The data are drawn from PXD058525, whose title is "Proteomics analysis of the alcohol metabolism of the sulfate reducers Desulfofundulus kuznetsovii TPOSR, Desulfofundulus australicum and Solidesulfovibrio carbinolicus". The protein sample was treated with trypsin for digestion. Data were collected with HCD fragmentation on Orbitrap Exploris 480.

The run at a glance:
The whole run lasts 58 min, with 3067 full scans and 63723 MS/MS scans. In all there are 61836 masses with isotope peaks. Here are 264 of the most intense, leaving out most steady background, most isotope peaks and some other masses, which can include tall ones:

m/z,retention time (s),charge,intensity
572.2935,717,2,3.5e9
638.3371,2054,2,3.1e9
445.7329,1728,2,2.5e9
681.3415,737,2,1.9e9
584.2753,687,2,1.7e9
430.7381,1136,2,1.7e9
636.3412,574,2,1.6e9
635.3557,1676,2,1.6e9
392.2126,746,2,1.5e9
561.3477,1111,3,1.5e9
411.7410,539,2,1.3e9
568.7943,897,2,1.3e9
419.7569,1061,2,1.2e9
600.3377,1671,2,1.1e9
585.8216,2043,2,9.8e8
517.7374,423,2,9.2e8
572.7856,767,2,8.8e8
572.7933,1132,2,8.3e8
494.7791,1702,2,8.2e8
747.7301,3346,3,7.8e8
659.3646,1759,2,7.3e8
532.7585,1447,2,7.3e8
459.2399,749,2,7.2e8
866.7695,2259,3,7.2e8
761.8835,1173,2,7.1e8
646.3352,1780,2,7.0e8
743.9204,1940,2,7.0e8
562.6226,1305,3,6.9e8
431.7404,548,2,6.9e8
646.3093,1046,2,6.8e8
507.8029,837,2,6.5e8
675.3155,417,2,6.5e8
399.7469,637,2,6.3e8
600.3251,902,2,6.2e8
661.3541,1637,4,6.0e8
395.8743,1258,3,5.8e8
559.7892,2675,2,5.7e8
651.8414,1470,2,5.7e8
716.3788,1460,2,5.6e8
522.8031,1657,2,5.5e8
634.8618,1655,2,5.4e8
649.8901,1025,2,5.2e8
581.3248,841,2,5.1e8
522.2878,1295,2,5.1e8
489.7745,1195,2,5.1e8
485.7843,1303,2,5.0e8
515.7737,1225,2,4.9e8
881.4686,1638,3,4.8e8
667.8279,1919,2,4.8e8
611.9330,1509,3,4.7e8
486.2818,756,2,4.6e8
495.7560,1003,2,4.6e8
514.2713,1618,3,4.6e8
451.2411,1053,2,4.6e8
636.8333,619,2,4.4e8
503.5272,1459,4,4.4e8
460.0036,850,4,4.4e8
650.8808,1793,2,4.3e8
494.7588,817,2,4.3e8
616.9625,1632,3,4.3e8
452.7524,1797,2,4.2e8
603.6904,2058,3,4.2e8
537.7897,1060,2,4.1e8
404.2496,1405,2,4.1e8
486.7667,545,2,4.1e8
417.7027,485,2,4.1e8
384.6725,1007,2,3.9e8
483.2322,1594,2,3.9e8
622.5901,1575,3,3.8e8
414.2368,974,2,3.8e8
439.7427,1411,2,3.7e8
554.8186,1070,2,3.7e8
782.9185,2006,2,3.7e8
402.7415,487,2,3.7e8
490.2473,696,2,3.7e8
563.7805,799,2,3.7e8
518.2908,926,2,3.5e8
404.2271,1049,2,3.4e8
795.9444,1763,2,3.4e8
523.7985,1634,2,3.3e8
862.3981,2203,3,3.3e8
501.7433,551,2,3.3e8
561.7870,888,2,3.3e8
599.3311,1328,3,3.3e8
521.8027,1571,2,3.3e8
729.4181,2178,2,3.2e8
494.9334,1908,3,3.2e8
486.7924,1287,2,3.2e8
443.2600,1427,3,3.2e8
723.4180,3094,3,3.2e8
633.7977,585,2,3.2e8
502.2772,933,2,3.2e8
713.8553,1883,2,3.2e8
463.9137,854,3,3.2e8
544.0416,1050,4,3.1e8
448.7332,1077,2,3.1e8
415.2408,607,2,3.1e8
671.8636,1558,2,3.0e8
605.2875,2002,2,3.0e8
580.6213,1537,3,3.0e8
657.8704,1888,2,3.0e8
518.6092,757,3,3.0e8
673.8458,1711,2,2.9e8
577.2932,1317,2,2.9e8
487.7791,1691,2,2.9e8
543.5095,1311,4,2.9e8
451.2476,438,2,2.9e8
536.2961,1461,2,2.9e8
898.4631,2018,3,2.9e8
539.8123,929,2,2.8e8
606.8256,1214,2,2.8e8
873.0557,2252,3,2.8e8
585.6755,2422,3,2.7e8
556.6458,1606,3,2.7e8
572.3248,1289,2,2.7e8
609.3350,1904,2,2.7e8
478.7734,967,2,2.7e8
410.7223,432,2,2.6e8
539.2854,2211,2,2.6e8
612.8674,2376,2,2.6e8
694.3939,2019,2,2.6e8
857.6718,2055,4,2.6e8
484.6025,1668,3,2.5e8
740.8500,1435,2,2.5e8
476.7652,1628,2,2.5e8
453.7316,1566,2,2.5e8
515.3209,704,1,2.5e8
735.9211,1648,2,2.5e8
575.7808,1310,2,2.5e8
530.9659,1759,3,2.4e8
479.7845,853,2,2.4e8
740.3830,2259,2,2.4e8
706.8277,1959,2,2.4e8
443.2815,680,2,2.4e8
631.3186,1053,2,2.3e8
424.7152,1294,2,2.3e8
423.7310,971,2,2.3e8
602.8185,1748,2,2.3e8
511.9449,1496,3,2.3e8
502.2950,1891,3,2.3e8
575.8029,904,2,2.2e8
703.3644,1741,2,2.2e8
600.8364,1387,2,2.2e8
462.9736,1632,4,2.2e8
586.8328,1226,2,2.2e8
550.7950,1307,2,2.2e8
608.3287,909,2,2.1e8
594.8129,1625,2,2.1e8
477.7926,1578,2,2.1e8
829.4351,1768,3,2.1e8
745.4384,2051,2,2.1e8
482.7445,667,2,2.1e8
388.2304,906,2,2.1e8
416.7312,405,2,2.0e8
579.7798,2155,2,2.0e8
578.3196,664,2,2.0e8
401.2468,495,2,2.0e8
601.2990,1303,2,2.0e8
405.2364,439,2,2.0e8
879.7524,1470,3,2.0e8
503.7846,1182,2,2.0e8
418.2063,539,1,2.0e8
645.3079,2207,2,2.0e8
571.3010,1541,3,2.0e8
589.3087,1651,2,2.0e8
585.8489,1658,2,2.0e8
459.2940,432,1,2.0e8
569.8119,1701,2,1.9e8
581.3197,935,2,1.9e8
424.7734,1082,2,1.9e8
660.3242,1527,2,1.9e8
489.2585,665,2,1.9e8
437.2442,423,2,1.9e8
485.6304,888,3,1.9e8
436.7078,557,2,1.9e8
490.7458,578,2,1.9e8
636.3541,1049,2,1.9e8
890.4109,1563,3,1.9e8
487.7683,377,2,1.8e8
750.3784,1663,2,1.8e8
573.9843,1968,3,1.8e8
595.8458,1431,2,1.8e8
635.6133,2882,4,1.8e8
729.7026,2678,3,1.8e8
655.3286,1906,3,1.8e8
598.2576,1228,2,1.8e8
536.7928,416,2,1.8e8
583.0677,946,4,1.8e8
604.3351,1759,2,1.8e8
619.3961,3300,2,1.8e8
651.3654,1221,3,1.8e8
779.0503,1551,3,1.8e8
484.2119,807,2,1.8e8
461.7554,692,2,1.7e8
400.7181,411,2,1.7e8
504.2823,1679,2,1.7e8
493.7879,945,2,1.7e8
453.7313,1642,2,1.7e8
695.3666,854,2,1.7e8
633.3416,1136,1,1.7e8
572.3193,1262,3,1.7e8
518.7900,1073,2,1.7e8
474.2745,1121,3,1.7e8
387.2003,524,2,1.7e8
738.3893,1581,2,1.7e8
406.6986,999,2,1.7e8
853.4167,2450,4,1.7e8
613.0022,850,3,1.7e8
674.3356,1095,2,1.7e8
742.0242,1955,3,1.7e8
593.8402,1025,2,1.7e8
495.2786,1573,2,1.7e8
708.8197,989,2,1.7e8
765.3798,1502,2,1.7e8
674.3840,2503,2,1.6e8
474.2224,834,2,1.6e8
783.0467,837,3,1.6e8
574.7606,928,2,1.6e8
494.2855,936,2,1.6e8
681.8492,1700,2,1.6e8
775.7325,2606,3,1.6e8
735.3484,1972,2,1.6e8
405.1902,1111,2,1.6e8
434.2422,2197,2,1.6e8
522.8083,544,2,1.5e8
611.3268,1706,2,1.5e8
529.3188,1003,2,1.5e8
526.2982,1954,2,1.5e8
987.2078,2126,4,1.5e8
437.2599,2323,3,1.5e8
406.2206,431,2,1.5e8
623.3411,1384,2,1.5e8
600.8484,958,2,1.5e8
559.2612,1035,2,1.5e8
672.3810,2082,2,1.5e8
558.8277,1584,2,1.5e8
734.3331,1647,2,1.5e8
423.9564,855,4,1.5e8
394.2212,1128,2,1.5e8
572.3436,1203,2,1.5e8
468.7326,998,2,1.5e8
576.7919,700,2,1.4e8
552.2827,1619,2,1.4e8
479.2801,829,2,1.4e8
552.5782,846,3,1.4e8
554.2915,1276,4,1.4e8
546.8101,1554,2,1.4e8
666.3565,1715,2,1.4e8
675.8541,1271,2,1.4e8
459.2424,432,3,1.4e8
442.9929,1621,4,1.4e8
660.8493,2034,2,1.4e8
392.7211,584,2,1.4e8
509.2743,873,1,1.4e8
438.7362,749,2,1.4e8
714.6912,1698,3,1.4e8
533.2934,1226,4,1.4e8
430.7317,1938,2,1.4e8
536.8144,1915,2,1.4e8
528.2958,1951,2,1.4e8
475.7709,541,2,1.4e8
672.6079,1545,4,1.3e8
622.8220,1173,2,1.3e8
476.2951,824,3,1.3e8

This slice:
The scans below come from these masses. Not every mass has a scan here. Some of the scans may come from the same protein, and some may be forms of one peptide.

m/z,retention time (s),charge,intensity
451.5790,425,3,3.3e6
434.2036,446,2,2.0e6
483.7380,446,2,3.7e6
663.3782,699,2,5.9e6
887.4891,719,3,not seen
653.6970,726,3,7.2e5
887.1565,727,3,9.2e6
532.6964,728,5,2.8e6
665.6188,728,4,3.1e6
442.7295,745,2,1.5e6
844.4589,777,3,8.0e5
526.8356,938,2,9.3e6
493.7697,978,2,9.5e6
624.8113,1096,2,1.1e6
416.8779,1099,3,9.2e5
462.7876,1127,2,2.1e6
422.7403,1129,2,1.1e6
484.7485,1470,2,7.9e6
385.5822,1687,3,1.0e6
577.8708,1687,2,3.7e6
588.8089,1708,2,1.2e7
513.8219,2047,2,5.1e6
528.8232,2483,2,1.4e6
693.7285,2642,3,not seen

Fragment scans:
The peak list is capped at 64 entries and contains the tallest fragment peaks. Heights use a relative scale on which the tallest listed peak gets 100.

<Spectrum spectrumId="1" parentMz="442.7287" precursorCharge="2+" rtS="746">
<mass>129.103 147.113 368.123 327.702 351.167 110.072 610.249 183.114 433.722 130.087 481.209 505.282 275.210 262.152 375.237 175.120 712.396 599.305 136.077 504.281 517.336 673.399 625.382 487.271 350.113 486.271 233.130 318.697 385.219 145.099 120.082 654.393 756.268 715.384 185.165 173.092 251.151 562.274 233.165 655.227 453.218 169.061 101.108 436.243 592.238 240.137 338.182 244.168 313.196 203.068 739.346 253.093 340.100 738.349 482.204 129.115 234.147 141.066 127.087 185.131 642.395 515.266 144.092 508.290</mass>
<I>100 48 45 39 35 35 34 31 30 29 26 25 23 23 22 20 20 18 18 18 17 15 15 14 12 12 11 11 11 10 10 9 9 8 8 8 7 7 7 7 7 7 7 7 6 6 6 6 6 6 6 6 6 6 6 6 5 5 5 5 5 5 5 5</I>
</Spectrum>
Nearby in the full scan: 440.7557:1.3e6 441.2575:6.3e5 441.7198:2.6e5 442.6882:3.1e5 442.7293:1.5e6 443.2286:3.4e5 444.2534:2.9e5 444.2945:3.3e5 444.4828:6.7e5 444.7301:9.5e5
What it could be: unidentified

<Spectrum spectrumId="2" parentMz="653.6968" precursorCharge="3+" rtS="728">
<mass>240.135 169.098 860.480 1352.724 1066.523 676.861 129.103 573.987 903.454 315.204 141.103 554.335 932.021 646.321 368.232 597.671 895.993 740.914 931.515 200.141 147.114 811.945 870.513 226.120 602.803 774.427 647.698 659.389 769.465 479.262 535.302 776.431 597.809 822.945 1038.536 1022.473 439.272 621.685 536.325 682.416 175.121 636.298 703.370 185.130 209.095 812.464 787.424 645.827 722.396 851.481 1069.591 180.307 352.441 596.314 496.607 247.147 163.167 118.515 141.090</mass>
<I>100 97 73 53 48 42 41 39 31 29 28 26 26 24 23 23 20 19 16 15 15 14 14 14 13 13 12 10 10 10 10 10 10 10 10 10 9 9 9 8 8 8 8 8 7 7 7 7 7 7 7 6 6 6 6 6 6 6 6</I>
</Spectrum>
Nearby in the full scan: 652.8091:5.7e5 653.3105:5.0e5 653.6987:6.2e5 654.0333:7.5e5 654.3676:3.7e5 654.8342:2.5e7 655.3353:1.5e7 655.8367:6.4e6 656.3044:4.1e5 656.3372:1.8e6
What it could be:
1) PAAPAAKPADAQTSKPAAPAK (confident, 99%)
From: Peptidoglycan-binding protein (C3Y92_17665, A0A4V0YR89, Solidesulfovibrio carbinolicus)
Matched peaks: b_3 at 240.135, b_2 at 169.098, y_18 2+ at 860.480, y_14 at 1352.724, y_14 2+ at 676.861, y_1-H2O at 129.103, y_18 3+ at 573.987, y_3 at 315.204, a_2 at 141.103, y_6 at 554.335, y_20 2+ M+1 at 932.021, y_4-H2O at 368.232, y_19 3+ at 597.671, y_19 2+ at 895.993, y_15 2+ at 740.914, y_20 2+ at 931.515, y_2-H2O at 200.141, y_1 at 147.114, y_17 2+ at 811.945, y_9 at 870.513, p-H2O 3+ at 647.698, y_8 at 769.465, b_6 at 479.262, y_11 2+ at 535.302, y_16 2+ at 776.431, b_18 2+ at 822.945, internal-PAAKPA at 536.325, y_7 at 682.416, b_15 2+ at 703.370, b_17 2+ at 787.424, y_18-H2O 2+ at 851.481, y_11 at 1069.591

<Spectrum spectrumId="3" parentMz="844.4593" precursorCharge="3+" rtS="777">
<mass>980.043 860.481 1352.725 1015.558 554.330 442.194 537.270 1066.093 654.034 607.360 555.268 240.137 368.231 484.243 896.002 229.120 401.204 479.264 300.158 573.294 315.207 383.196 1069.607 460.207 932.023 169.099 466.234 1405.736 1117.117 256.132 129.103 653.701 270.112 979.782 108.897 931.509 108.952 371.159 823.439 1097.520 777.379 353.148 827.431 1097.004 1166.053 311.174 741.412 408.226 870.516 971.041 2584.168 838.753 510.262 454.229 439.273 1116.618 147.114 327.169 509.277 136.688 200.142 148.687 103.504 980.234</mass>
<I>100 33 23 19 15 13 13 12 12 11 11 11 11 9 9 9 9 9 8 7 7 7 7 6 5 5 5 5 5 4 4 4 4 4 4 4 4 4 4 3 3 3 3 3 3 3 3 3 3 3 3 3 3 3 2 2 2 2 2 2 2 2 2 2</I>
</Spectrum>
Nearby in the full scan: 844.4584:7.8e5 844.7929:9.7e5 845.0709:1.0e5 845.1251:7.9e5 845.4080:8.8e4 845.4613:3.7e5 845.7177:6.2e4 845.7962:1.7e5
Compared with scan 2, this peptide measures about 572.29 Da heavier. The peaks in common include scan 2's y_3, y_6, y_9, y_11, y_14, y_18 2+, y_19 2+ and y_20 2+.
What it could be:
1) LDATTAPAAPAAKPADAQTSKPAAPAK (confident, 99%)
From: Peptidoglycan-binding protein (C3Y92_17665, A0A4V0YR89, Solidesulfovibrio carbinolicus)
Matched peaks: y_21 2+ at 980.043, y_18 2+ at 860.481, y_14 at 1352.725, y_22 2+ at 1015.558, y_6 at 554.330, y_23 2+ at 1066.093, b_6-H2O at 555.268, internal-APA at 240.137, y_4-H2O at 368.231, b_5-H2O at 484.243, y_19 2+ at 896.002, b_2 at 229.120, b_4 at 401.204, internal-PAAPAA at 479.264, b_3 at 300.158, b_6 at 573.294, y_3 at 315.207, b_4-H2O at 383.196, y_11 at 1069.607, internal-AP at 169.099, y_24 2+ M+1 at 1117.117, y_1-H2O at 129.103, y_20 2+ at 931.509, internal-APAA at 311.174, internal-PAAPA at 408.226, y_9 at 870.516, y_21-H2O 2+ at 971.041, y_24 2+ at 1116.618, y_1 at 147.114, y_2-H2O at 200.142

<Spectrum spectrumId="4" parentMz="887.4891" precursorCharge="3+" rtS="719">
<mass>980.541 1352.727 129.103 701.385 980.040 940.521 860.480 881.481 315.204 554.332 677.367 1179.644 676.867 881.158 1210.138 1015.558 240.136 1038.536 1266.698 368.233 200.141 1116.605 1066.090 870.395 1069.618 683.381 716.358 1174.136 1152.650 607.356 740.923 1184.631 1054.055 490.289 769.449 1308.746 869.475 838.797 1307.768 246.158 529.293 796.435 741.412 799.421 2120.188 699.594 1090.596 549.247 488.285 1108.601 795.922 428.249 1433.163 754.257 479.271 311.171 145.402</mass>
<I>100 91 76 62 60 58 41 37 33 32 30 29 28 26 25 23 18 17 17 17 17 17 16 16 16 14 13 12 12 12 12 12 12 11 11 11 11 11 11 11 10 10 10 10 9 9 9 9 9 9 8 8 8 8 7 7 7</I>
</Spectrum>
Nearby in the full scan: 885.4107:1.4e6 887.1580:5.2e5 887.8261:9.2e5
What it could be:
1) KLDATTAPAAPAAKPADAQTSKPAAPAK at M+1 (confident, 99%)
From: Peptidoglycan-binding protein (C3Y92_17665, A0A4V0YR89, Solidesulfovibrio carbinolicus)
Matched peaks: y_10-H2O at 980.541, y_14 at 1352.727, y_1-H2O at 129.103, b_7 at 701.385, y_21 2+ at 980.040, b_10 at 940.521, y_18 2+ at 860.480, p-NH3 3+ at 881.481, y_3 at 315.204, y_6 at 554.332, y_14 2+ M+1 at 677.367, b_13 at 1179.644, y_14 2+ at 676.867, p-H2O 3+ at 881.158, y_22 2+ at 1015.558, internal-APA at 240.136, y_4-H2O at 368.233, y_2-H2O at 200.141, y_24 2+ at 1116.605, y_23 2+ at 1066.090, y_11 at 1069.618, b_7-H2O at 683.381, y_15 2+ at 740.923, y_12 at 1184.631, y_8 at 769.449, b_9 at 869.475, b_5 at 529.293, b_12-H2O at 1090.596, b_12 at 1108.601, b_17 2+ at 795.922, b_4 at 428.249, internal-APAA at 311.171

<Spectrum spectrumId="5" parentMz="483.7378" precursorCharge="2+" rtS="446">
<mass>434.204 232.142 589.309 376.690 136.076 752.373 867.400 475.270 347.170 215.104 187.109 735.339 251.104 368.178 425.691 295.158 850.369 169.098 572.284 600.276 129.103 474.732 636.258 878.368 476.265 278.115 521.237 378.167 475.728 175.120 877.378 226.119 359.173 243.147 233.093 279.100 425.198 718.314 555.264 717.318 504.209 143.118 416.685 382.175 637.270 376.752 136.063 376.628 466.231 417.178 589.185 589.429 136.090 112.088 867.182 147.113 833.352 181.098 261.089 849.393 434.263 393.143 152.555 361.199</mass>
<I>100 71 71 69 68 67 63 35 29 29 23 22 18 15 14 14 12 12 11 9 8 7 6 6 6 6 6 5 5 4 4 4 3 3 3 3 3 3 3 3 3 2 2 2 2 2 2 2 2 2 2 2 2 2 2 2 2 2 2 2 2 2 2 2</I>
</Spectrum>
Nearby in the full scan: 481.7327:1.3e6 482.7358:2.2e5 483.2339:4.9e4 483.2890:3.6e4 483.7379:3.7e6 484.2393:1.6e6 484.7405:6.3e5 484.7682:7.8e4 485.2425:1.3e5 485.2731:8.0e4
What it could be:
1) VDYNKDGR (confident, 99%)
From: Peptidoglycan-binding protein (C3Y92_17665, A0A4V0YR89, Solidesulfovibrio carbinolicus)
Matched peaks: y_7 2+ at 434.204, y_2 at 232.142, y_5 at 589.309, y_6 2+ at 376.690, Imm-Y at 136.076, y_6 at 752.373, y_7 at 867.400, y_4 at 475.270, y_3 at 347.170, b_2 at 215.104, a_2 at 187.109, b_6 at 735.339, internal-DY-CO at 251.104, y_6-NH3 2+ at 368.178, y_7-NH3 2+ at 425.691, y_5 2+ at 295.158, y_7-NH3 at 850.369, y_5-NH3 at 572.284, p-H2O 2+ at 474.732, internal-YN at 278.115, internal-DYNK at 521.237, b_3 at 378.167, y_1 at 175.120, internal-NK at 243.147, internal-DY at 279.100, y_7-H2O 2+ at 425.198, b_6-NH3 at 718.314, b_6-H2O at 717.318, Imm-R-NH3 at 112.088, y_7-H2O at 849.393, internal-DYN at 393.143

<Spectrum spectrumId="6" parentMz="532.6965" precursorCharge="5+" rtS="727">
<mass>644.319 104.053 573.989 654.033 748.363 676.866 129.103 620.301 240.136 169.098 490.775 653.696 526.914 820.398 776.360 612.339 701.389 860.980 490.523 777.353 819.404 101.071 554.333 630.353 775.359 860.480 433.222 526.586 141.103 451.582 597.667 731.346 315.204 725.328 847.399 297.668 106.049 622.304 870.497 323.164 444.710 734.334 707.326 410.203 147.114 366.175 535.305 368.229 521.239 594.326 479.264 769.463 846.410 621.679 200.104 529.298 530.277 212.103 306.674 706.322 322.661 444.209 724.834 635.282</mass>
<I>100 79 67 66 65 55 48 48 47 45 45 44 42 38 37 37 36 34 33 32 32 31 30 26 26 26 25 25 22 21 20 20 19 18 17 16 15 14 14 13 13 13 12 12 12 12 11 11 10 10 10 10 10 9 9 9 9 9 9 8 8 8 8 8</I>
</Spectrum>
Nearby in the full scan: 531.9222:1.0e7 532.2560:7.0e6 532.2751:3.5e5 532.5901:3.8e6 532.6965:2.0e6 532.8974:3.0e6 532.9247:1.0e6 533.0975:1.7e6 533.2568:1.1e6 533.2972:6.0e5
Compared with scan 3, this peptide measures about 128.09 Da heavier. The peaks in common include that scan's y_1, y_3, y_6 and y_18 2+. Moved by the same mass: scan 3's b_4 to 529.298 (b_5 here), b_6 to 701.389 (b_7 here).
What it could be:
1) KLDATTAPAAPAAKPADAQTSKPAAPAK (fairly confident, 90%)
From: Peptidoglycan-binding protein (C3Y92_17665, A0A4V0YR89, Solidesulfovibrio carbinolicus)
Matched peaks: y_18 3+ at 573.989, y_21 3+ M+1 at 654.033, y_14 2+ at 676.866, y_1-H2O at 129.103, internal-APA at 240.136, y_21 3+ at 653.696, b_6-H2O at 612.339, b_7 at 701.389, y_18 2+ M+1 at 860.980, Imm-Q at 101.071, y_6 at 554.333, b_6 at 630.353, y_18 2+ at 860.480, y_14 3+ at 451.582, y_19 3+ at 597.667, y_3 at 315.204, y_1 at 147.114, y_11 2+ at 535.305, y_4-H2O at 368.229, internal-PAAPAA at 479.264, y_8 at 769.463, b_5 at 529.298, b_6-H2O 2+ at 306.674
Probably co-isolated: RFEPNMAQSDRDK [z=3] - b_3 at 433.222, b_4 at 530.277, y_5 at 620.301, b_5 at 644.319, y_6 at 748.363, b_6 at 775.359, y_7 at 819.404

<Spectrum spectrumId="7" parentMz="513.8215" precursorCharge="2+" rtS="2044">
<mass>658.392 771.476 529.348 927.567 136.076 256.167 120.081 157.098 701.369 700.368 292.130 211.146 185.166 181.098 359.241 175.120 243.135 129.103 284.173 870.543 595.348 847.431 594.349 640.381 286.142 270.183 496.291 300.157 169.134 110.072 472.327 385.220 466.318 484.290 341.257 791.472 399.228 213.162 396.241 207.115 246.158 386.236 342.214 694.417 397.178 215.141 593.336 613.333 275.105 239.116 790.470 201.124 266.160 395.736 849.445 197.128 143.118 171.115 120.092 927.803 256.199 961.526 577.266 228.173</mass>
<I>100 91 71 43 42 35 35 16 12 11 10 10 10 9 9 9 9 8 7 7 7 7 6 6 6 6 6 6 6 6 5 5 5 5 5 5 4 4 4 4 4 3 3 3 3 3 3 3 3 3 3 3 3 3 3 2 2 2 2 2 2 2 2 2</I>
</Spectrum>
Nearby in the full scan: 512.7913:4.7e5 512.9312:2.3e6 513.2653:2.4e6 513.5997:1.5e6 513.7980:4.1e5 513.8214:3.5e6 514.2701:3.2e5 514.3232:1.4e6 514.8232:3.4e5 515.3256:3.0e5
What it could be:
1) VGVLEGILAR (confident, 99%)
From: Phenylphosphate carboxylase subunit delta (C3Y92_11955, A0A4P6HMF2, Solidesulfovibrio carbinolicus)
Matched peaks: y_6 at 658.392, y_7 at 771.476, y_5 at 529.348, y_9 at 927.567, b_3 at 256.167, b_2 at 157.098, internal-VL-CO at 185.166, y_3 at 359.241, y_1 at 175.120, internal-LE at 243.135, a_2 at 129.103, y_8 at 870.543, y_6-H2O at 640.381, internal-GVL at 270.183, internal-LEG at 300.157, y_4 at 472.327, internal-GVLE at 399.228, internal-VL at 213.162, y_2 at 246.158, y_3-NH3 at 342.214, internal-LE-CO at 215.141, internal-GI-CO at 143.118, internal-GI at 171.115, a_3 at 228.173
Probably co-isolated: YQVADLFSEVTHK [z=3] - y_2 at 284.173, b_2 at 292.130, y_3 at 385.220, y_4 at 484.290, b_5 at 577.266, y_5 at 613.333, y_6 at 700.368, y_7 at 847.431

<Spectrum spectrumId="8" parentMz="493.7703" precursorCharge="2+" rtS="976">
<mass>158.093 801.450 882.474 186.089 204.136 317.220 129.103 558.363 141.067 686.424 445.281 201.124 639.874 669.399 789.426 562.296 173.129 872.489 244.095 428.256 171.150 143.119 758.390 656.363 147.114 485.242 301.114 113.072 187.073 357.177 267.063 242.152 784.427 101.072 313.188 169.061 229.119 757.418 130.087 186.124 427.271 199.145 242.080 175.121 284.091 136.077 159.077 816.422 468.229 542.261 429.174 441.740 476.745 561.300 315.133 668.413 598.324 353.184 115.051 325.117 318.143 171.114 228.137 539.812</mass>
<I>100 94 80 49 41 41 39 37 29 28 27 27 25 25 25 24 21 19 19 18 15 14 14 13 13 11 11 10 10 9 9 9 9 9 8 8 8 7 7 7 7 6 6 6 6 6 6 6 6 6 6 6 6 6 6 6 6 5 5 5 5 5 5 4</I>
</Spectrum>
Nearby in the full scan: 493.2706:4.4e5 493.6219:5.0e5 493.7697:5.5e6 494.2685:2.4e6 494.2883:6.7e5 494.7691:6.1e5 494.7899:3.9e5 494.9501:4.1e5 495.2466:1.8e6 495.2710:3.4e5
What it could be:
1) NADQLQLGK (confident, 99%)
From: Peptidoglycan-binding protein (C3Y92_17665, A0A4V0YR89, Solidesulfovibrio carbinolicus)
Matched peaks: a_2 at 158.093, y_7 at 801.450, b_2 at 186.089, y_2 at 204.136, y_3 at 317.220, y_1-H2O at 129.103, y_5 at 558.363, y_6 at 686.424, y_4 at 445.281, y_6-NH3 at 669.399, y_8 at 872.489, internal-DQ at 244.095, y_4-NH3 at 428.256, internal-LG-CO at 143.119, y_1 at 147.114, internal-DQLQ at 485.242, b_3 at 301.114, internal-AD at 187.073, internal-DQL at 357.177, internal-QL at 242.152, y_7-NH3 at 784.427, Imm-Q at 101.072, b_2-NH3 at 169.061, y_1-NH3 at 130.087, y_2-H2O at 186.124, y_4-H2O at 427.271, b_3-NH3 at 284.091, internal-AD-CO at 159.077, b_5 at 542.261, b_4 at 429.174, internal-ADQ at 315.133, internal-LG at 171.114

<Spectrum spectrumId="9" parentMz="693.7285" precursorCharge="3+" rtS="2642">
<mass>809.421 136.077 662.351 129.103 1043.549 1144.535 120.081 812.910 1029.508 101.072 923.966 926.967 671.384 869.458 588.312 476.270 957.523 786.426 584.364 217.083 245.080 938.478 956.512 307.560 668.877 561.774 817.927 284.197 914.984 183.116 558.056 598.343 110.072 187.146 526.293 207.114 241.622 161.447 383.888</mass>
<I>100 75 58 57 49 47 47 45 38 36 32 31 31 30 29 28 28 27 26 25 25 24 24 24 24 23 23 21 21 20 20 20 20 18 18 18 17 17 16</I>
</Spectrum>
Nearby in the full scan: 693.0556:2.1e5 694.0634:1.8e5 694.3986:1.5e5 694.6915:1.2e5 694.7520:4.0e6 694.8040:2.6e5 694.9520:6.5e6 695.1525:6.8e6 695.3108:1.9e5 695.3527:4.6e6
What it could be:
1) AAQAAGLAVAVISGLDSPAVAAR (tentative, 60%)
From: Phenylphosphate carboxylase subunit delta (C3Y92_11955, A0A4P6HMF2, Solidesulfovibrio carbinolicus), if the peptide is right
Matched peaks: y_11 at 1043.549, Imm-Q at 101.072, y_7 at 671.384, y_10 M+1 at 957.523, y_8 at 786.426, y_10 at 956.512

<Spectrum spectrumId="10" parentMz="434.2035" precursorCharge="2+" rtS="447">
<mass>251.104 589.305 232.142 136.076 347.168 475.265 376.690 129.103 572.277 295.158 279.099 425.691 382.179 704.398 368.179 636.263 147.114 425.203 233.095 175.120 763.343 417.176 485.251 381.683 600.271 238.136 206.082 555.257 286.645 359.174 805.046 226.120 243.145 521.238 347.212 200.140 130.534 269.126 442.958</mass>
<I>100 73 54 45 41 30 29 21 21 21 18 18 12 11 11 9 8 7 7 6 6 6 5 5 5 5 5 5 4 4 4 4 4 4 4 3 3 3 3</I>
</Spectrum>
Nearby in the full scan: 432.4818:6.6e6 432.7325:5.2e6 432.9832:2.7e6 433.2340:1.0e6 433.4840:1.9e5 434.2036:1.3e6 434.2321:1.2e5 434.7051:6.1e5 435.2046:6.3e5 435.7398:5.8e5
Relative to scan 5, the neutral mass is about 99.07 Da lighter. The two peak together, so the shorter may have broken off the longer in the ion source. Recurring here: that scan's y_1, y_2, y_3, y_4, y_5, y_5 2+ and y_6 2+. Shifted by that mass: that scan's b_3 to 279.099 (b_2 here), b_6 to 636.263 (b_5 here).
What it could be:
1) DYNKDGR (confident, 99%)
From: Peptidoglycan-binding protein (C3Y92_17665, A0A4V0YR89, Solidesulfovibrio carbinolicus)
Matched peaks: a_2 at 251.104, y_5 at 589.305, y_2 at 232.142, Imm-Y at 136.076, y_3 at 347.168, y_4 at 475.265, y_6 2+ at 376.690, y_5-NH3 at 572.277, y_5 2+ at 295.158, b_2 at 279.099, p-NH3 2+ at 425.691, y_6-NH3 2+ at 368.179, b_5 at 636.263, p-H2O 2+ at 425.203, y_1 at 175.120, y_4 2+ at 238.136, y_5-NH3 2+ at 286.645, internal-NK at 243.145, b_4 at 521.238

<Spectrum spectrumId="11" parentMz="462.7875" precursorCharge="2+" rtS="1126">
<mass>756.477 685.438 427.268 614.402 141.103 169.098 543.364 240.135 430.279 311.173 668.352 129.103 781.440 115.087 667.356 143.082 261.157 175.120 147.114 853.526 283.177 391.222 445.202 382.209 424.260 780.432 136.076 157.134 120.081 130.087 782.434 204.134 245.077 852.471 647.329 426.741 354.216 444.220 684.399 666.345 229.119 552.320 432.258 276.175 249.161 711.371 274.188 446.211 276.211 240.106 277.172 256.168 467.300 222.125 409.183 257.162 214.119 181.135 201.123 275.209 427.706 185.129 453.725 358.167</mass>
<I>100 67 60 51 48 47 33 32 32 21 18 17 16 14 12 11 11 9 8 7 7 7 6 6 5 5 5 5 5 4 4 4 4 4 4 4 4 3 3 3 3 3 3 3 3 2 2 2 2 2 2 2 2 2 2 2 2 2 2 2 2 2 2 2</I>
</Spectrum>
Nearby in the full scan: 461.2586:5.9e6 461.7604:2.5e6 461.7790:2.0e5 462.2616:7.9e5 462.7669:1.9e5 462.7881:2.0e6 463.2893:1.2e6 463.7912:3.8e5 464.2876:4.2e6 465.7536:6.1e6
What it could be:
1) APAAALGVVR (confident, 99%)
From: Uncharacterized protein (C3Y92_04605, A0A4P6HHG6, Solidesulfovibrio carbinolicus)
Matched peaks: y_8 at 756.477, y_7 at 685.438, y_9 2+ at 427.268, y_6 at 614.402, a_2 at 141.103, b_2 at 169.098, y_5 at 543.364, b_3 at 240.135, y_4 at 430.279, b_4 at 311.173, internal-AA-CO at 115.087, internal-AA at 143.082, y_1 at 175.120, y_9 at 853.526, a_4 at 283.177, b_5 at 382.209, internal-PAAAL at 424.260, internal-AL-CO at 157.134, a_5 at 354.216, b_7 at 552.320, y_2 at 274.188, internal-AAL at 256.168, b_3-H2O at 222.125, y_2-NH3 at 257.162, internal-AAA at 214.119, internal-AL at 185.129

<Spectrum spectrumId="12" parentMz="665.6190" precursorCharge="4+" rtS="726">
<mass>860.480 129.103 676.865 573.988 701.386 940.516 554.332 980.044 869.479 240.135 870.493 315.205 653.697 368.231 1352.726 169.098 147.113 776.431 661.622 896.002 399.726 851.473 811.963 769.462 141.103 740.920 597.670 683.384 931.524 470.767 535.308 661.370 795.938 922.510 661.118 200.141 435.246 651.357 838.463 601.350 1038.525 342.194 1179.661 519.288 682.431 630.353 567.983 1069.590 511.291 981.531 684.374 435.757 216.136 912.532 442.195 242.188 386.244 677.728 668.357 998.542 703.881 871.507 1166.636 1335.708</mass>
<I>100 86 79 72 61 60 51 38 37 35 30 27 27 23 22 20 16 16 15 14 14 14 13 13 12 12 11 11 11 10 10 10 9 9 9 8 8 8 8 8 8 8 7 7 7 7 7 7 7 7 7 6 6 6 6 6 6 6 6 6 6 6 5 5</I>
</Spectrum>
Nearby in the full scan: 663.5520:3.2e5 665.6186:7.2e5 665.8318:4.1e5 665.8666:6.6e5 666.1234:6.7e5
The same neutral mass as scan 6, in a different charge state and at about the same time. Shared peaks include that scan's y_6, y_8, y_11 2+, y_14 2+, y_18 2+, y_18 3+, y_19 3+ and y_21 3+.
What it could be:
1) KLDATTAPAAPAAKPADAQTSKPAAPAK (confident, 99%)
From: Peptidoglycan-binding protein (C3Y92_17665, A0A4V0YR89, Solidesulfovibrio carbinolicus)
Matched peaks: y_18 2+ at 860.480, y_1-H2O at 129.103, y_14 2+ at 676.865, y_18 3+ at 573.988, b_7 at 701.386, b_10 at 940.516, y_6 at 554.332, y_21 2+ at 980.044, b_9 at 869.479, internal-APA at 240.135, y_9 at 870.493, y_3 at 315.205, y_21 3+ at 653.697, y_4-H2O at 368.231, y_14 at 1352.726, internal-AP at 169.098, y_1 at 147.113, y_16 2+ at 776.431, p-NH3 4+ M+1 at 661.622, y_19 2+ at 896.002, b_8 2+ at 399.726, b_9-H2O at 851.473, y_17 2+ at 811.963, y_8 at 769.462, internal-AP-CO at 141.103, y_15 2+ at 740.920, y_19 3+ at 597.670, b_7-H2O at 683.384, y_20 2+ at 931.524, b_10 2+ at 470.767, y_11 2+ at 535.308, p-NH3 4+ at 661.370, b_17 2+ at 795.938, b_10-H2O at 922.510, p-H2O 4+ at 661.118, y_2-H2O at 200.141, b_9 2+ at 435.246, b_27 3+ at 838.463, b_7-H2O 2+ at 342.194, b_13 at 1179.661, b_11 2+ at 519.288, y_7 at 682.431, b_6 at 630.353, y_11 at 1069.590, b_5-H2O at 511.291, y_10-NH3 at 981.531, b_7-NH3 at 684.374, y_9 2+ at 435.757, internal-SK at 216.136, b_2 at 242.188, y_4 at 386.244, y_14-NH3 2+ at 668.357, y_12-H2O at 1166.636, y_14-NH3 at 1335.708

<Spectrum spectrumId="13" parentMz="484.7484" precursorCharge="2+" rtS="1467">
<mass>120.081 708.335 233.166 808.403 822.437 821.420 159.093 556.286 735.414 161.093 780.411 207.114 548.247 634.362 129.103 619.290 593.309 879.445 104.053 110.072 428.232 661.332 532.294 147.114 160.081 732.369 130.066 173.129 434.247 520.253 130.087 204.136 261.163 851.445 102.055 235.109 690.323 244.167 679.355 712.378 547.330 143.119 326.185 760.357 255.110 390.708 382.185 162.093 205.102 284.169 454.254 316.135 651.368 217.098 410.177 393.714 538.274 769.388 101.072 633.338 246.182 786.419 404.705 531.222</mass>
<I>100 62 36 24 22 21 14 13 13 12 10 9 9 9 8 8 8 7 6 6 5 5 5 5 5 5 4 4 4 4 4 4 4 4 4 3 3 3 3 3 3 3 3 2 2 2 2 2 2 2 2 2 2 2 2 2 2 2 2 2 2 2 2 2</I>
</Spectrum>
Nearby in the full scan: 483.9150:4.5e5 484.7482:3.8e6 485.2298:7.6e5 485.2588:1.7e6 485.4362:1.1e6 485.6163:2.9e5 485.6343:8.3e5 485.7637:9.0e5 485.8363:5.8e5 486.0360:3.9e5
What it could be:
1) FIDRFEAA (confident, 99%)
From: Uncharacterized protein (C3Y92_04605, A0A4P6HHG6, Solidesulfovibrio carbinolicus)
Matched peaks: Imm-F at 120.081, y_6 at 708.335, a_2 at 233.166, b_6 at 808.403, y_7 at 821.420, y_2 at 161.093, a_6 at 780.411, internal-DRFE at 548.247, y_5 at 593.309, b_7 at 879.445, b_4 at 532.294, b_2 at 261.163, a_7 at 851.445, Imm-E at 102.055, y_6-H2O at 690.323, b_5 at 679.355, a_5 at 651.368, b_6 2+ at 404.705

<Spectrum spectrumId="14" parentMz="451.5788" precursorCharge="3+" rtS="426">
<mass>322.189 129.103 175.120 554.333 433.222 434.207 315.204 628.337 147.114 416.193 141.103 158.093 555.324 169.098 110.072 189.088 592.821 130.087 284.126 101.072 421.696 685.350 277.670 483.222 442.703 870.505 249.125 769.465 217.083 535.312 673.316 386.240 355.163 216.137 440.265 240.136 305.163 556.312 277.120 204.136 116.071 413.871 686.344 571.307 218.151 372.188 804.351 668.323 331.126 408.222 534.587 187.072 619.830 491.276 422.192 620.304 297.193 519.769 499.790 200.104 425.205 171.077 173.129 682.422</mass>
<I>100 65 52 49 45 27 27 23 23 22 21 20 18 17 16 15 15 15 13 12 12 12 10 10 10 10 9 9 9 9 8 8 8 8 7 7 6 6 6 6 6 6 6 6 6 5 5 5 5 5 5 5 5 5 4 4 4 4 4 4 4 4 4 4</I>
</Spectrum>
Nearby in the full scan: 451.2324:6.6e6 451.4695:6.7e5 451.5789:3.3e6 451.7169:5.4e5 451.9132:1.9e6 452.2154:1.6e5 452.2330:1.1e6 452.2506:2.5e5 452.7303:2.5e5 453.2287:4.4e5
Relative to scan 2, the neutral mass is about 606.35 Da lighter. Recurring here: scan 2's b_2, y_1, y_3, y_6, y_7, y_8, y_9 and y_11 2+. Shifted by that mass, divided by the ion's charge: that scan's b_18 2+ to 519.769 (b_11 2+ here), y_19 2+ to 592.821 (y_12 2+ here), y_20 2+ to 628.337 (y_13 2+ here).
What it could be:
1) PADAQTSKPAAPAK (confident, 99%)
From: Peptidoglycan-binding protein (C3Y92_17665, A0A4V0YR89, Solidesulfovibrio carbinolicus)
Matched peaks: y_1-H2O at 129.103, y_6 at 554.333, y_3 at 315.204, y_13 2+ at 628.337, y_1 at 147.114, a_2 at 141.103, b_2 at 169.098, y_12 2+ at 592.821, y_1-NH3 at 130.087, b_3 at 284.126, Imm-Q at 101.072, y_6 2+ at 277.670, b_5 at 483.222, y_9 at 870.505, y_8 at 769.465, y_11 2+ at 535.312, y_4 at 386.240, b_4 at 355.163, internal-PAA at 240.136, y_2 at 218.151, y_13-NH3 2+ at 619.830, y_10-NH3 2+ at 491.276, y_3-H2O at 297.193, b_11 2+ at 519.769, y_10 2+ at 499.790, y_7 at 682.422

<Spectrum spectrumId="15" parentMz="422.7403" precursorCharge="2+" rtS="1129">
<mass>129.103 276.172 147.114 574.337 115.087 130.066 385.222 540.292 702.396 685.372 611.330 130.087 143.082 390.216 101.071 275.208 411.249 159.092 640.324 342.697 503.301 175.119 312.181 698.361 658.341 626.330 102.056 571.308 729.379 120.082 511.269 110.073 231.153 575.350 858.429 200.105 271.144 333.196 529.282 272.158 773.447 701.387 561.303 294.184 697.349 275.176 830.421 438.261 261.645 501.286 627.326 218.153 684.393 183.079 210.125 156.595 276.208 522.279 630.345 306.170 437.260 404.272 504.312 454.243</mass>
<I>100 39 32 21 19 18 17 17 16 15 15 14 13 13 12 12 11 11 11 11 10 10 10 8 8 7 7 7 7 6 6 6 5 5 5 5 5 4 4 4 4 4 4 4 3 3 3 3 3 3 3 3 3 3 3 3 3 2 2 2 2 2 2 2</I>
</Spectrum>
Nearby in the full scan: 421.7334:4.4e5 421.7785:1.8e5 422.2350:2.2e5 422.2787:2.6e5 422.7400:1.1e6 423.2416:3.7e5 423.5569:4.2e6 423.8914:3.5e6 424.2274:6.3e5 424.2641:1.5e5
What it could be:
1) AAQALGWK (confident, 99%)
From: GDP-mannose 4,6-dehydratase (gmd, A0A4V0YQZ1, Solidesulfovibrio carbinolicus)
Matched peaks: y_1-H2O at 129.103, y_1 at 147.114, y_5 at 574.337, a_2 at 115.087, y_6 at 702.396, y_6-NH3 at 685.372, y_1-NH3 at 130.087, b_2 at 143.082, y_3 at 390.216, Imm-Q at 101.071, Imm-W at 159.092, y_4 at 503.301, b_7 at 698.361, b_3 at 271.144, y_2 at 333.196
Probably co-isolated: RLDWSAEVHR [z=3] - y_1 at 175.119, y_2 at 312.181, b_3 at 385.222, y_3 at 411.249, y_4 at 540.292, y_5 at 611.330

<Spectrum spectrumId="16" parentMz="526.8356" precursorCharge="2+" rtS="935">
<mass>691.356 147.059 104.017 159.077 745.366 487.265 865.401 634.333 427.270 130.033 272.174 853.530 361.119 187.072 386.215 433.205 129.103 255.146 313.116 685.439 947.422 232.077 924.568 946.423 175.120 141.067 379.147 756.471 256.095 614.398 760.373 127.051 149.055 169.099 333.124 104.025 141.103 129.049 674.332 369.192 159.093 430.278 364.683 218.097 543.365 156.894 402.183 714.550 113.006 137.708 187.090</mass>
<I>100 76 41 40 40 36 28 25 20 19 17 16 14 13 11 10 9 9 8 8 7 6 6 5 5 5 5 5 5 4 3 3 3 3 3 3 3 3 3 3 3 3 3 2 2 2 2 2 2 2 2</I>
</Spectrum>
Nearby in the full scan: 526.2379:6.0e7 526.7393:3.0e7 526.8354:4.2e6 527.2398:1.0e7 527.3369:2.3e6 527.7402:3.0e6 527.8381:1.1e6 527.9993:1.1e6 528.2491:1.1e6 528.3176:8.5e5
Relative to scan 11, the neutral mass is about 128.10 Da heavier. Shared peaks include that scan's y_1, y_4, y_5, y_6, y_7, y_8, y_9 and y_9 2+.
What it could be:
1) KAPAAALGVVR (fairly confident, 90%)
From: Uncharacterized protein (C3Y92_04605, A0A4P6HHG6, Solidesulfovibrio carbinolicus)
Matched peaks: y_9 2+ at 427.270, y_9 at 853.530, y_7 at 685.439, y_10 at 924.568, y_1 at 175.120, y_8 at 756.471, y_6 at 614.398, y_4 at 430.278, y_5 at 543.365

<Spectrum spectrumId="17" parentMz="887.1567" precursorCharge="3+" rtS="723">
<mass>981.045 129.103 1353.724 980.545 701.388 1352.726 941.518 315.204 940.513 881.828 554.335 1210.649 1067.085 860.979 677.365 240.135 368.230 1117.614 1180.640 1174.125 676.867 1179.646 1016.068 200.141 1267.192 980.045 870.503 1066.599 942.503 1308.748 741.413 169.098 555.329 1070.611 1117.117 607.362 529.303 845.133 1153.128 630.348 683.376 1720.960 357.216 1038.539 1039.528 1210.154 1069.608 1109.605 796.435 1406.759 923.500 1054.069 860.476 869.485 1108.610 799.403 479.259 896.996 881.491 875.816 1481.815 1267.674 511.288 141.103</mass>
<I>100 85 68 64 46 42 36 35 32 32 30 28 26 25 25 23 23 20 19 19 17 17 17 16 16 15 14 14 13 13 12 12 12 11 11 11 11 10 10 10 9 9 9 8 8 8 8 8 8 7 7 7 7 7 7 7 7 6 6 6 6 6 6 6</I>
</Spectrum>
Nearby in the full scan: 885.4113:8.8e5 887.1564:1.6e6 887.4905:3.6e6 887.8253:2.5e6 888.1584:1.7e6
Same neutral mass as scan 12, in a different charge state and at about the same time. The peaks in common include that scan's y_3, y_6, y_9, y_11, y_14, y_14 2+, y_18 2+ and y_21 2+.
What it could be:
1) KLDATTAPAAPAAKPADAQTSKPAAPAK (fairly confident, 90%)
From: Peptidoglycan-binding protein (C3Y92_17665, A0A4V0YR89, Solidesulfovibrio carbinolicus)
Matched peaks: y_1-H2O at 129.103, y_14 M+1 at 1353.724, b_7 at 701.388, y_14 at 1352.726, b_10 M+1 at 941.518, y_3 at 315.204, b_10 at 940.513, y_6 at 554.335, y_14 2+ M+1 at 677.365, internal-APA at 240.135, y_4-H2O at 368.230, b_13 M+1 at 1180.640, y_14 2+ at 676.867, b_13 at 1179.646, y_2-H2O at 200.141, y_21 2+ at 980.045, y_9 at 870.503, b_5 at 529.303, b_6 at 630.348, b_7-H2O at 683.376, b_3 at 357.216, y_11 at 1069.608, b_12 M+1 at 1109.605, b_10-NH3 at 923.500, y_18 2+ at 860.476, b_9 at 869.485, b_12 at 1108.610, p-NH3 3+ at 881.491, b_5-H2O at 511.288

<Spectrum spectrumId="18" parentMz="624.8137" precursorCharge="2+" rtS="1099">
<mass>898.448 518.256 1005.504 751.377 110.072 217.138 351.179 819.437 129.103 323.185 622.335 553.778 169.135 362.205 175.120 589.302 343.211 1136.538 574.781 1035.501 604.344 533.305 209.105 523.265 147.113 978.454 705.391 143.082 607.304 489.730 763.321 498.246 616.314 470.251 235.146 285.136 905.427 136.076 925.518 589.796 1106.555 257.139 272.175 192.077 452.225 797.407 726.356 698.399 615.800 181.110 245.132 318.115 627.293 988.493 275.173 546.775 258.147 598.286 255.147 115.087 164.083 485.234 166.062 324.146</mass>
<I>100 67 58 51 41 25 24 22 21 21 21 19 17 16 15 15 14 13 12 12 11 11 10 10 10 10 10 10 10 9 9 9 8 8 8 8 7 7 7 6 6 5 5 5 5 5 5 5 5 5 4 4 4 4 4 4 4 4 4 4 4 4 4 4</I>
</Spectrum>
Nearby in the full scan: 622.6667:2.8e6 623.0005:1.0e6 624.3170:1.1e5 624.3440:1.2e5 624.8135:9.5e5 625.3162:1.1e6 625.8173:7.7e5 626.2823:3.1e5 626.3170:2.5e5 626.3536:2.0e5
What it could be:
1) AAAHFEVANYR (confident, 99%)
From: GDP-mannose 4,6-dehydratase (gmd, A0A4V0YQZ1, Solidesulfovibrio carbinolicus)
Matched peaks: y_7 at 898.448, y_8 2+ at 518.256, y_6 at 751.377, Imm-H at 110.072, b_4 at 351.179, a_4 at 323.185, y_5 at 622.335, y_9 2+ at 553.778, y_1 at 175.120, y_10 2+ at 589.302, y_8 at 1035.501, internal-AH at 209.105, y_4 at 523.265, b_2 at 143.082, b_5 at 498.246, a_5 at 470.251, internal-HF at 285.136, Imm-Y at 136.076, y_9 at 1106.555, internal-HF-CO at 257.139, y_3 at 452.225, b_8 at 797.407, b_7 at 726.356, p-H2O 2+ at 615.800, internal-AH-CO at 181.110, b_6 at 627.293, a_2 at 115.087

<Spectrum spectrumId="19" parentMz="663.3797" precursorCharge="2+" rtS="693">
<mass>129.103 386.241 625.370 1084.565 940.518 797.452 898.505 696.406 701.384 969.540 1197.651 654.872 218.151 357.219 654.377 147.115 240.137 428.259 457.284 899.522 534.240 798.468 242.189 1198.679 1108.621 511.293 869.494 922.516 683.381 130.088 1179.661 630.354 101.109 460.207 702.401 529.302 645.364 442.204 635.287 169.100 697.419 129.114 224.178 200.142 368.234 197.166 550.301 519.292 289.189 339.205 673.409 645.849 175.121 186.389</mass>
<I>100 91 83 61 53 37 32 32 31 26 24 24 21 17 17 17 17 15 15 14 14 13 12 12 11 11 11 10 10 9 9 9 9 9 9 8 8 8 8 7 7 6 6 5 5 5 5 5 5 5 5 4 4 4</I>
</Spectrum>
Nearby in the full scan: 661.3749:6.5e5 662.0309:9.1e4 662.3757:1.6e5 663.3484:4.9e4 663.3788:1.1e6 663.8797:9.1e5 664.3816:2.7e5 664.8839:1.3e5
Compared with scan 6, the neutral mass is about 1333.70 Da lighter. The peaks in common include that scan's b_5, b_6, b_7 and y_1.
What it could be:
1) KLDATTAPAAPAAK (confident, 99%)
From: Peptidoglycan-binding protein (C3Y92_17665, A0A4V0YR89, Solidesulfovibrio carbinolicus)
Matched peaks: y_1-H2O at 129.103, y_4 at 386.241, y_7 at 625.370, y_12 at 1084.565, b_10 at 940.518, y_9 at 797.452, y_10 at 898.505, y_8 at 696.406, b_7 at 701.384, y_11 at 969.540, y_13 at 1197.651, p-NH3 2+ at 654.872, y_2 at 218.151, b_3 at 357.219, p-H2O 2+ at 654.377, y_1 at 147.115, internal-APA at 240.137, b_4 at 428.259, y_5 at 457.284, b_2 at 242.189, b_12 at 1108.621, b_5-H2O at 511.293, b_9 at 869.494, b_10-H2O at 922.516, b_7-H2O at 683.381, y_1-NH3 at 130.088, b_13 at 1179.661, b_6 at 630.354, a_1 at 101.109, b_5 at 529.302, internal-AP at 169.100, b_2-H2O at 224.178, y_2-H2O at 200.142, y_4-H2O at 368.234, b_11 2+ at 519.292, y_3 at 289.189, b_3-H2O at 339.205

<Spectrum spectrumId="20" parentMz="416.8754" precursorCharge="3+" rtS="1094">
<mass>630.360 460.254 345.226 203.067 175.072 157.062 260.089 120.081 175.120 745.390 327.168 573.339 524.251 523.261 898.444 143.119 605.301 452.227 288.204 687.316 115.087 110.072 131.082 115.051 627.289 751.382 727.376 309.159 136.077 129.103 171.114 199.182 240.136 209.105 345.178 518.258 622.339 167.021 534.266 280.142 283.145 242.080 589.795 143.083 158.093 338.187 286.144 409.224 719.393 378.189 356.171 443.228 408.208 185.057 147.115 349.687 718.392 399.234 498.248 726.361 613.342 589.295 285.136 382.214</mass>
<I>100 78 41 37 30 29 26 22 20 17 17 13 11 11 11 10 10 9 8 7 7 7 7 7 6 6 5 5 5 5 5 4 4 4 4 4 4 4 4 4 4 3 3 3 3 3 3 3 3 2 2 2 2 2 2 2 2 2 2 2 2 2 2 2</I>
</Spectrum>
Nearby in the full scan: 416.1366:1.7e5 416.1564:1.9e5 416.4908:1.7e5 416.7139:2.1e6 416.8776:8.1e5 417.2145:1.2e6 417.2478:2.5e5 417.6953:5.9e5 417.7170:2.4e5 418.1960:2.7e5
Same neutral mass as scan 18, at another charge and at about the same time. Recurring here: that scan's y_1, y_3, y_4, y_5, y_6, y_7, y_8 2+ and y_10 2+.
What it could be:
1) AAAHFEVANYR (fairly confident, 90%)
From: GDP-mannose 4,6-dehydratase (gmd, A0A4V0YQZ1, Solidesulfovibrio carbinolicus)
Matched peaks: Imm-F at 120.081, y_1 at 175.120, y_4 at 523.261, y_7 at 898.444, y_5-NH3 at 605.301, y_3 at 452.227, a_2 at 115.087, Imm-H at 110.072, b_6 at 627.289, y_6 at 751.382, Imm-Y at 136.077, y_8 2+ at 518.258, y_5 at 622.339, internal-AAH at 280.142, b_2 at 143.083, y_1-NH3 at 158.093, y_2 at 338.187, internal-AHF at 356.171, b_5 at 498.248, b_7 at 726.361, y_10 2+ at 589.295
Probably co-isolated: SDGLDGLR [z=2] - b_2 at 203.067, b_3 at 260.089, y_2 at 288.204, y_3 at 345.226, y_4 at 460.254, y_5 at 573.339, y_6 at 630.360, y_7 at 745.390

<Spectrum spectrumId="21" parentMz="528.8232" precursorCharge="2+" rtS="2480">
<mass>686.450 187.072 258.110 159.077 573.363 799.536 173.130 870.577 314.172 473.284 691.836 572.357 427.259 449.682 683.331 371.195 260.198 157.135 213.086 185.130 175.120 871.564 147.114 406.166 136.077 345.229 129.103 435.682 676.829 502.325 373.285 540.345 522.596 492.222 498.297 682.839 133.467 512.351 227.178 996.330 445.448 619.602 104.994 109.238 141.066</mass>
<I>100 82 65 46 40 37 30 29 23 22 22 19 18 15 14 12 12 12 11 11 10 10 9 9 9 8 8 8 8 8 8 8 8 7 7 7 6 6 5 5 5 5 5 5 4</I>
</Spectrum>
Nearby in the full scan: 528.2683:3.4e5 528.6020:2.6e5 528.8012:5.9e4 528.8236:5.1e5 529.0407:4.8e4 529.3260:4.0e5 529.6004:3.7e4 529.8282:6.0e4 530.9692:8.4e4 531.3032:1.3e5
What it could be:
1) DAAILAEILK (confident, 99%)
From: DUF2079 domain-containing protein (C3Y92_01340, A0A4P6HFX2, Solidesulfovibrio carbinolicus)
Matched peaks: y_6 at 686.450, b_2 at 187.072, b_3 at 258.110, a_2 at 159.077, y_5 at 573.363, y_7 at 799.536, y_8 at 870.577, internal-LAE at 314.172, internal-ILAE at 427.259, b_4 at 371.195, y_2 at 260.198, internal-AI-CO at 157.135, internal-AI at 185.130, y_1 at 147.114, y_1-H2O at 129.103, y_4 at 502.325, y_3 at 373.285, internal-IL at 227.178

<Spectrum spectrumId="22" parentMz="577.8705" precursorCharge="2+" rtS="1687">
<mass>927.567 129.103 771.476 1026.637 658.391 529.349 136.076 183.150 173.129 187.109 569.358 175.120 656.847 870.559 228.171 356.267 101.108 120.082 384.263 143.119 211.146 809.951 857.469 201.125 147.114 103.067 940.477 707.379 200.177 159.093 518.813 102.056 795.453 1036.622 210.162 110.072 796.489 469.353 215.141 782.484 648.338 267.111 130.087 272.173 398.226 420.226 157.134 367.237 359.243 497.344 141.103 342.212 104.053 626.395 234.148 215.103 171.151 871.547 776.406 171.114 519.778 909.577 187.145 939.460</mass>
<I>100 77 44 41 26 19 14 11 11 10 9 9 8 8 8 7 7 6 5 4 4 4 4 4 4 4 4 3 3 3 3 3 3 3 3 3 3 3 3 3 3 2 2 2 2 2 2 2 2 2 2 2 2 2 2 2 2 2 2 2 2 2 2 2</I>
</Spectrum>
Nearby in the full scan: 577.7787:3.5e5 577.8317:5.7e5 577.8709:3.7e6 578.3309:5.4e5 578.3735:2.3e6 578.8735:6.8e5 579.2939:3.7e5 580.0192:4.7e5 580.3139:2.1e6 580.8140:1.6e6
Relative to scan 7, this peptide measures about 128.10 Da heavier. Shared peaks include scan 7's y_1, y_3, y_5, y_6, y_7 and y_9. Shifted by that mass: scan 7's b_3 to 384.263 (b_4 here).
What it could be:
1) KVGVLEGILAR (confident, 99%)
From: Phenylphosphate carboxylase subunit delta (C3Y92_11955, A0A4P6HMF2, Solidesulfovibrio carbinolicus)
Matched peaks: y_9 at 927.567, y_7 at 771.476, y_10 at 1026.637, y_6 at 658.391, y_5 at 529.349, p-NH3 2+ at 569.358, y_1 at 175.120, b_2 at 228.171, a_4 at 356.267, a_1 at 101.108, b_4 at 384.263, internal-GI-CO at 143.119, b_2-NH3 at 211.146, a_2 at 200.177, Imm-E at 102.056, b_2-H2O at 210.162, b_8 at 796.489, a_5 at 469.353, b_4-NH3 at 367.237, y_3 at 359.243, b_5 at 497.344, b_7 2+ at 342.212, b_6 at 626.395, internal-GI at 171.114, b_9 at 909.577

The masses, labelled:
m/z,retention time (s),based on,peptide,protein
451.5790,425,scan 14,PADAQTSKPAAPAK,Peptidoglycan-binding protein (A0A4V0YR89)
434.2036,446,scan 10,DYNKDGR,Peptidoglycan-binding protein (A0A4V0YR89)
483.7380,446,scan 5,VDYNKDGR,Peptidoglycan-binding protein (A0A4V0YR89)
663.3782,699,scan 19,KLDATTAPAAPAAK,Peptidoglycan-binding protein (A0A4V0YR89)
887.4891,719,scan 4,KLDATTAPAAPAAKPADAQTSKPAAPAK at M+1,Peptidoglycan-binding protein (A0A4V0YR89)
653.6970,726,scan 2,PAAPAAKPADAQTSKPAAPAK,Peptidoglycan-binding protein (A0A4V0YR89)
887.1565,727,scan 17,KLDATTAPAAPAAKPADAQTSKPAAPAK,Peptidoglycan-binding protein (A0A4V0YR89)
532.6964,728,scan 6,KLDATTAPAAPAAKPADAQTSKPAAPAK,Peptidoglycan-binding protein (A0A4V0YR89)
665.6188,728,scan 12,KLDATTAPAAPAAKPADAQTSKPAAPAK,Peptidoglycan-binding protein (A0A4V0YR89)
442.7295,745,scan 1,unlabelled,-
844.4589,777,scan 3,LDATTAPAAPAAKPADAQTSKPAAPAK,Peptidoglycan-binding protein (A0A4V0YR89)
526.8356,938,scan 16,KAPAAALGVVR,Uncharacterized protein (A0A4P6HHG6)
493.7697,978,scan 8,NADQLQLGK,Peptidoglycan-binding protein (A0A4V0YR89)
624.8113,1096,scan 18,AAAHFEVANYR,gmd
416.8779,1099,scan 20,AAAHFEVANYR,gmd
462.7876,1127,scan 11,APAAALGVVR,Uncharacterized protein (A0A4P6HHG6)
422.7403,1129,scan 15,AAQALGWK,gmd
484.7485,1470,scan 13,FIDRFEAA,Uncharacterized protein (A0A4P6HHG6)
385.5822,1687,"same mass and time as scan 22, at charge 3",KVGVLEGILAR,Phenylphosphate carboxylase subunit delta (A0A4P6HMF2)
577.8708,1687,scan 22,KVGVLEGILAR,Phenylphosphate carboxylase subunit delta (A0A4P6HMF2)
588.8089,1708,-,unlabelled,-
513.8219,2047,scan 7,VGVLEGILAR,Phenylphosphate carboxylase subunit delta (A0A4P6HMF2)
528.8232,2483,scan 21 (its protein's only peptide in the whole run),DAAILAEILK,DUF2079 domain-containing protein (A0A4P6HFX2) (rests on one peptide)
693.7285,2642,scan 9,AAQAAGLAVAVISGLDSPAVAAR (uncertain),"Phenylphosphate carboxylase subunit delta (A0A4P6HMF2), if the peptide is right"

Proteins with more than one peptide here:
- Scans 2, 3, 4, 5, 6, 8, 10, 12, 14, 17 and 19: 8 peptides of Peptidoglycan-binding protein (C3Y92_17665, A0A4V0YR89, Solidesulfovibrio carbinolicus). These scans cover residues 31-38, 84-111 and 208-216 of its 225 residues.
- Scans 7 and 22: 2 peptides of Phenylphosphate carboxylase subunit delta (C3Y92_11955, A0A4P6HMF2, Solidesulfovibrio carbinolicus). These scans cover residues 91-101 of its 178 residues. Scan 9 may belong here too.
- Scans 11, 13 and 16: 3 peptides of Uncharacterized protein (C3Y92_04605, A0A4P6HHG6, Solidesulfovibrio carbinolicus). These scans cover residues 5-15 and 117-124 of its 124 residues.
- Scans 15, 18 and 20: 2 peptides of GDP-mannose 4,6-dehydratase (gmd, A0A4V0YQZ1, Solidesulfovibrio carbinolicus). These scans cover residues 154-164 and 292-299 of its 322 residues.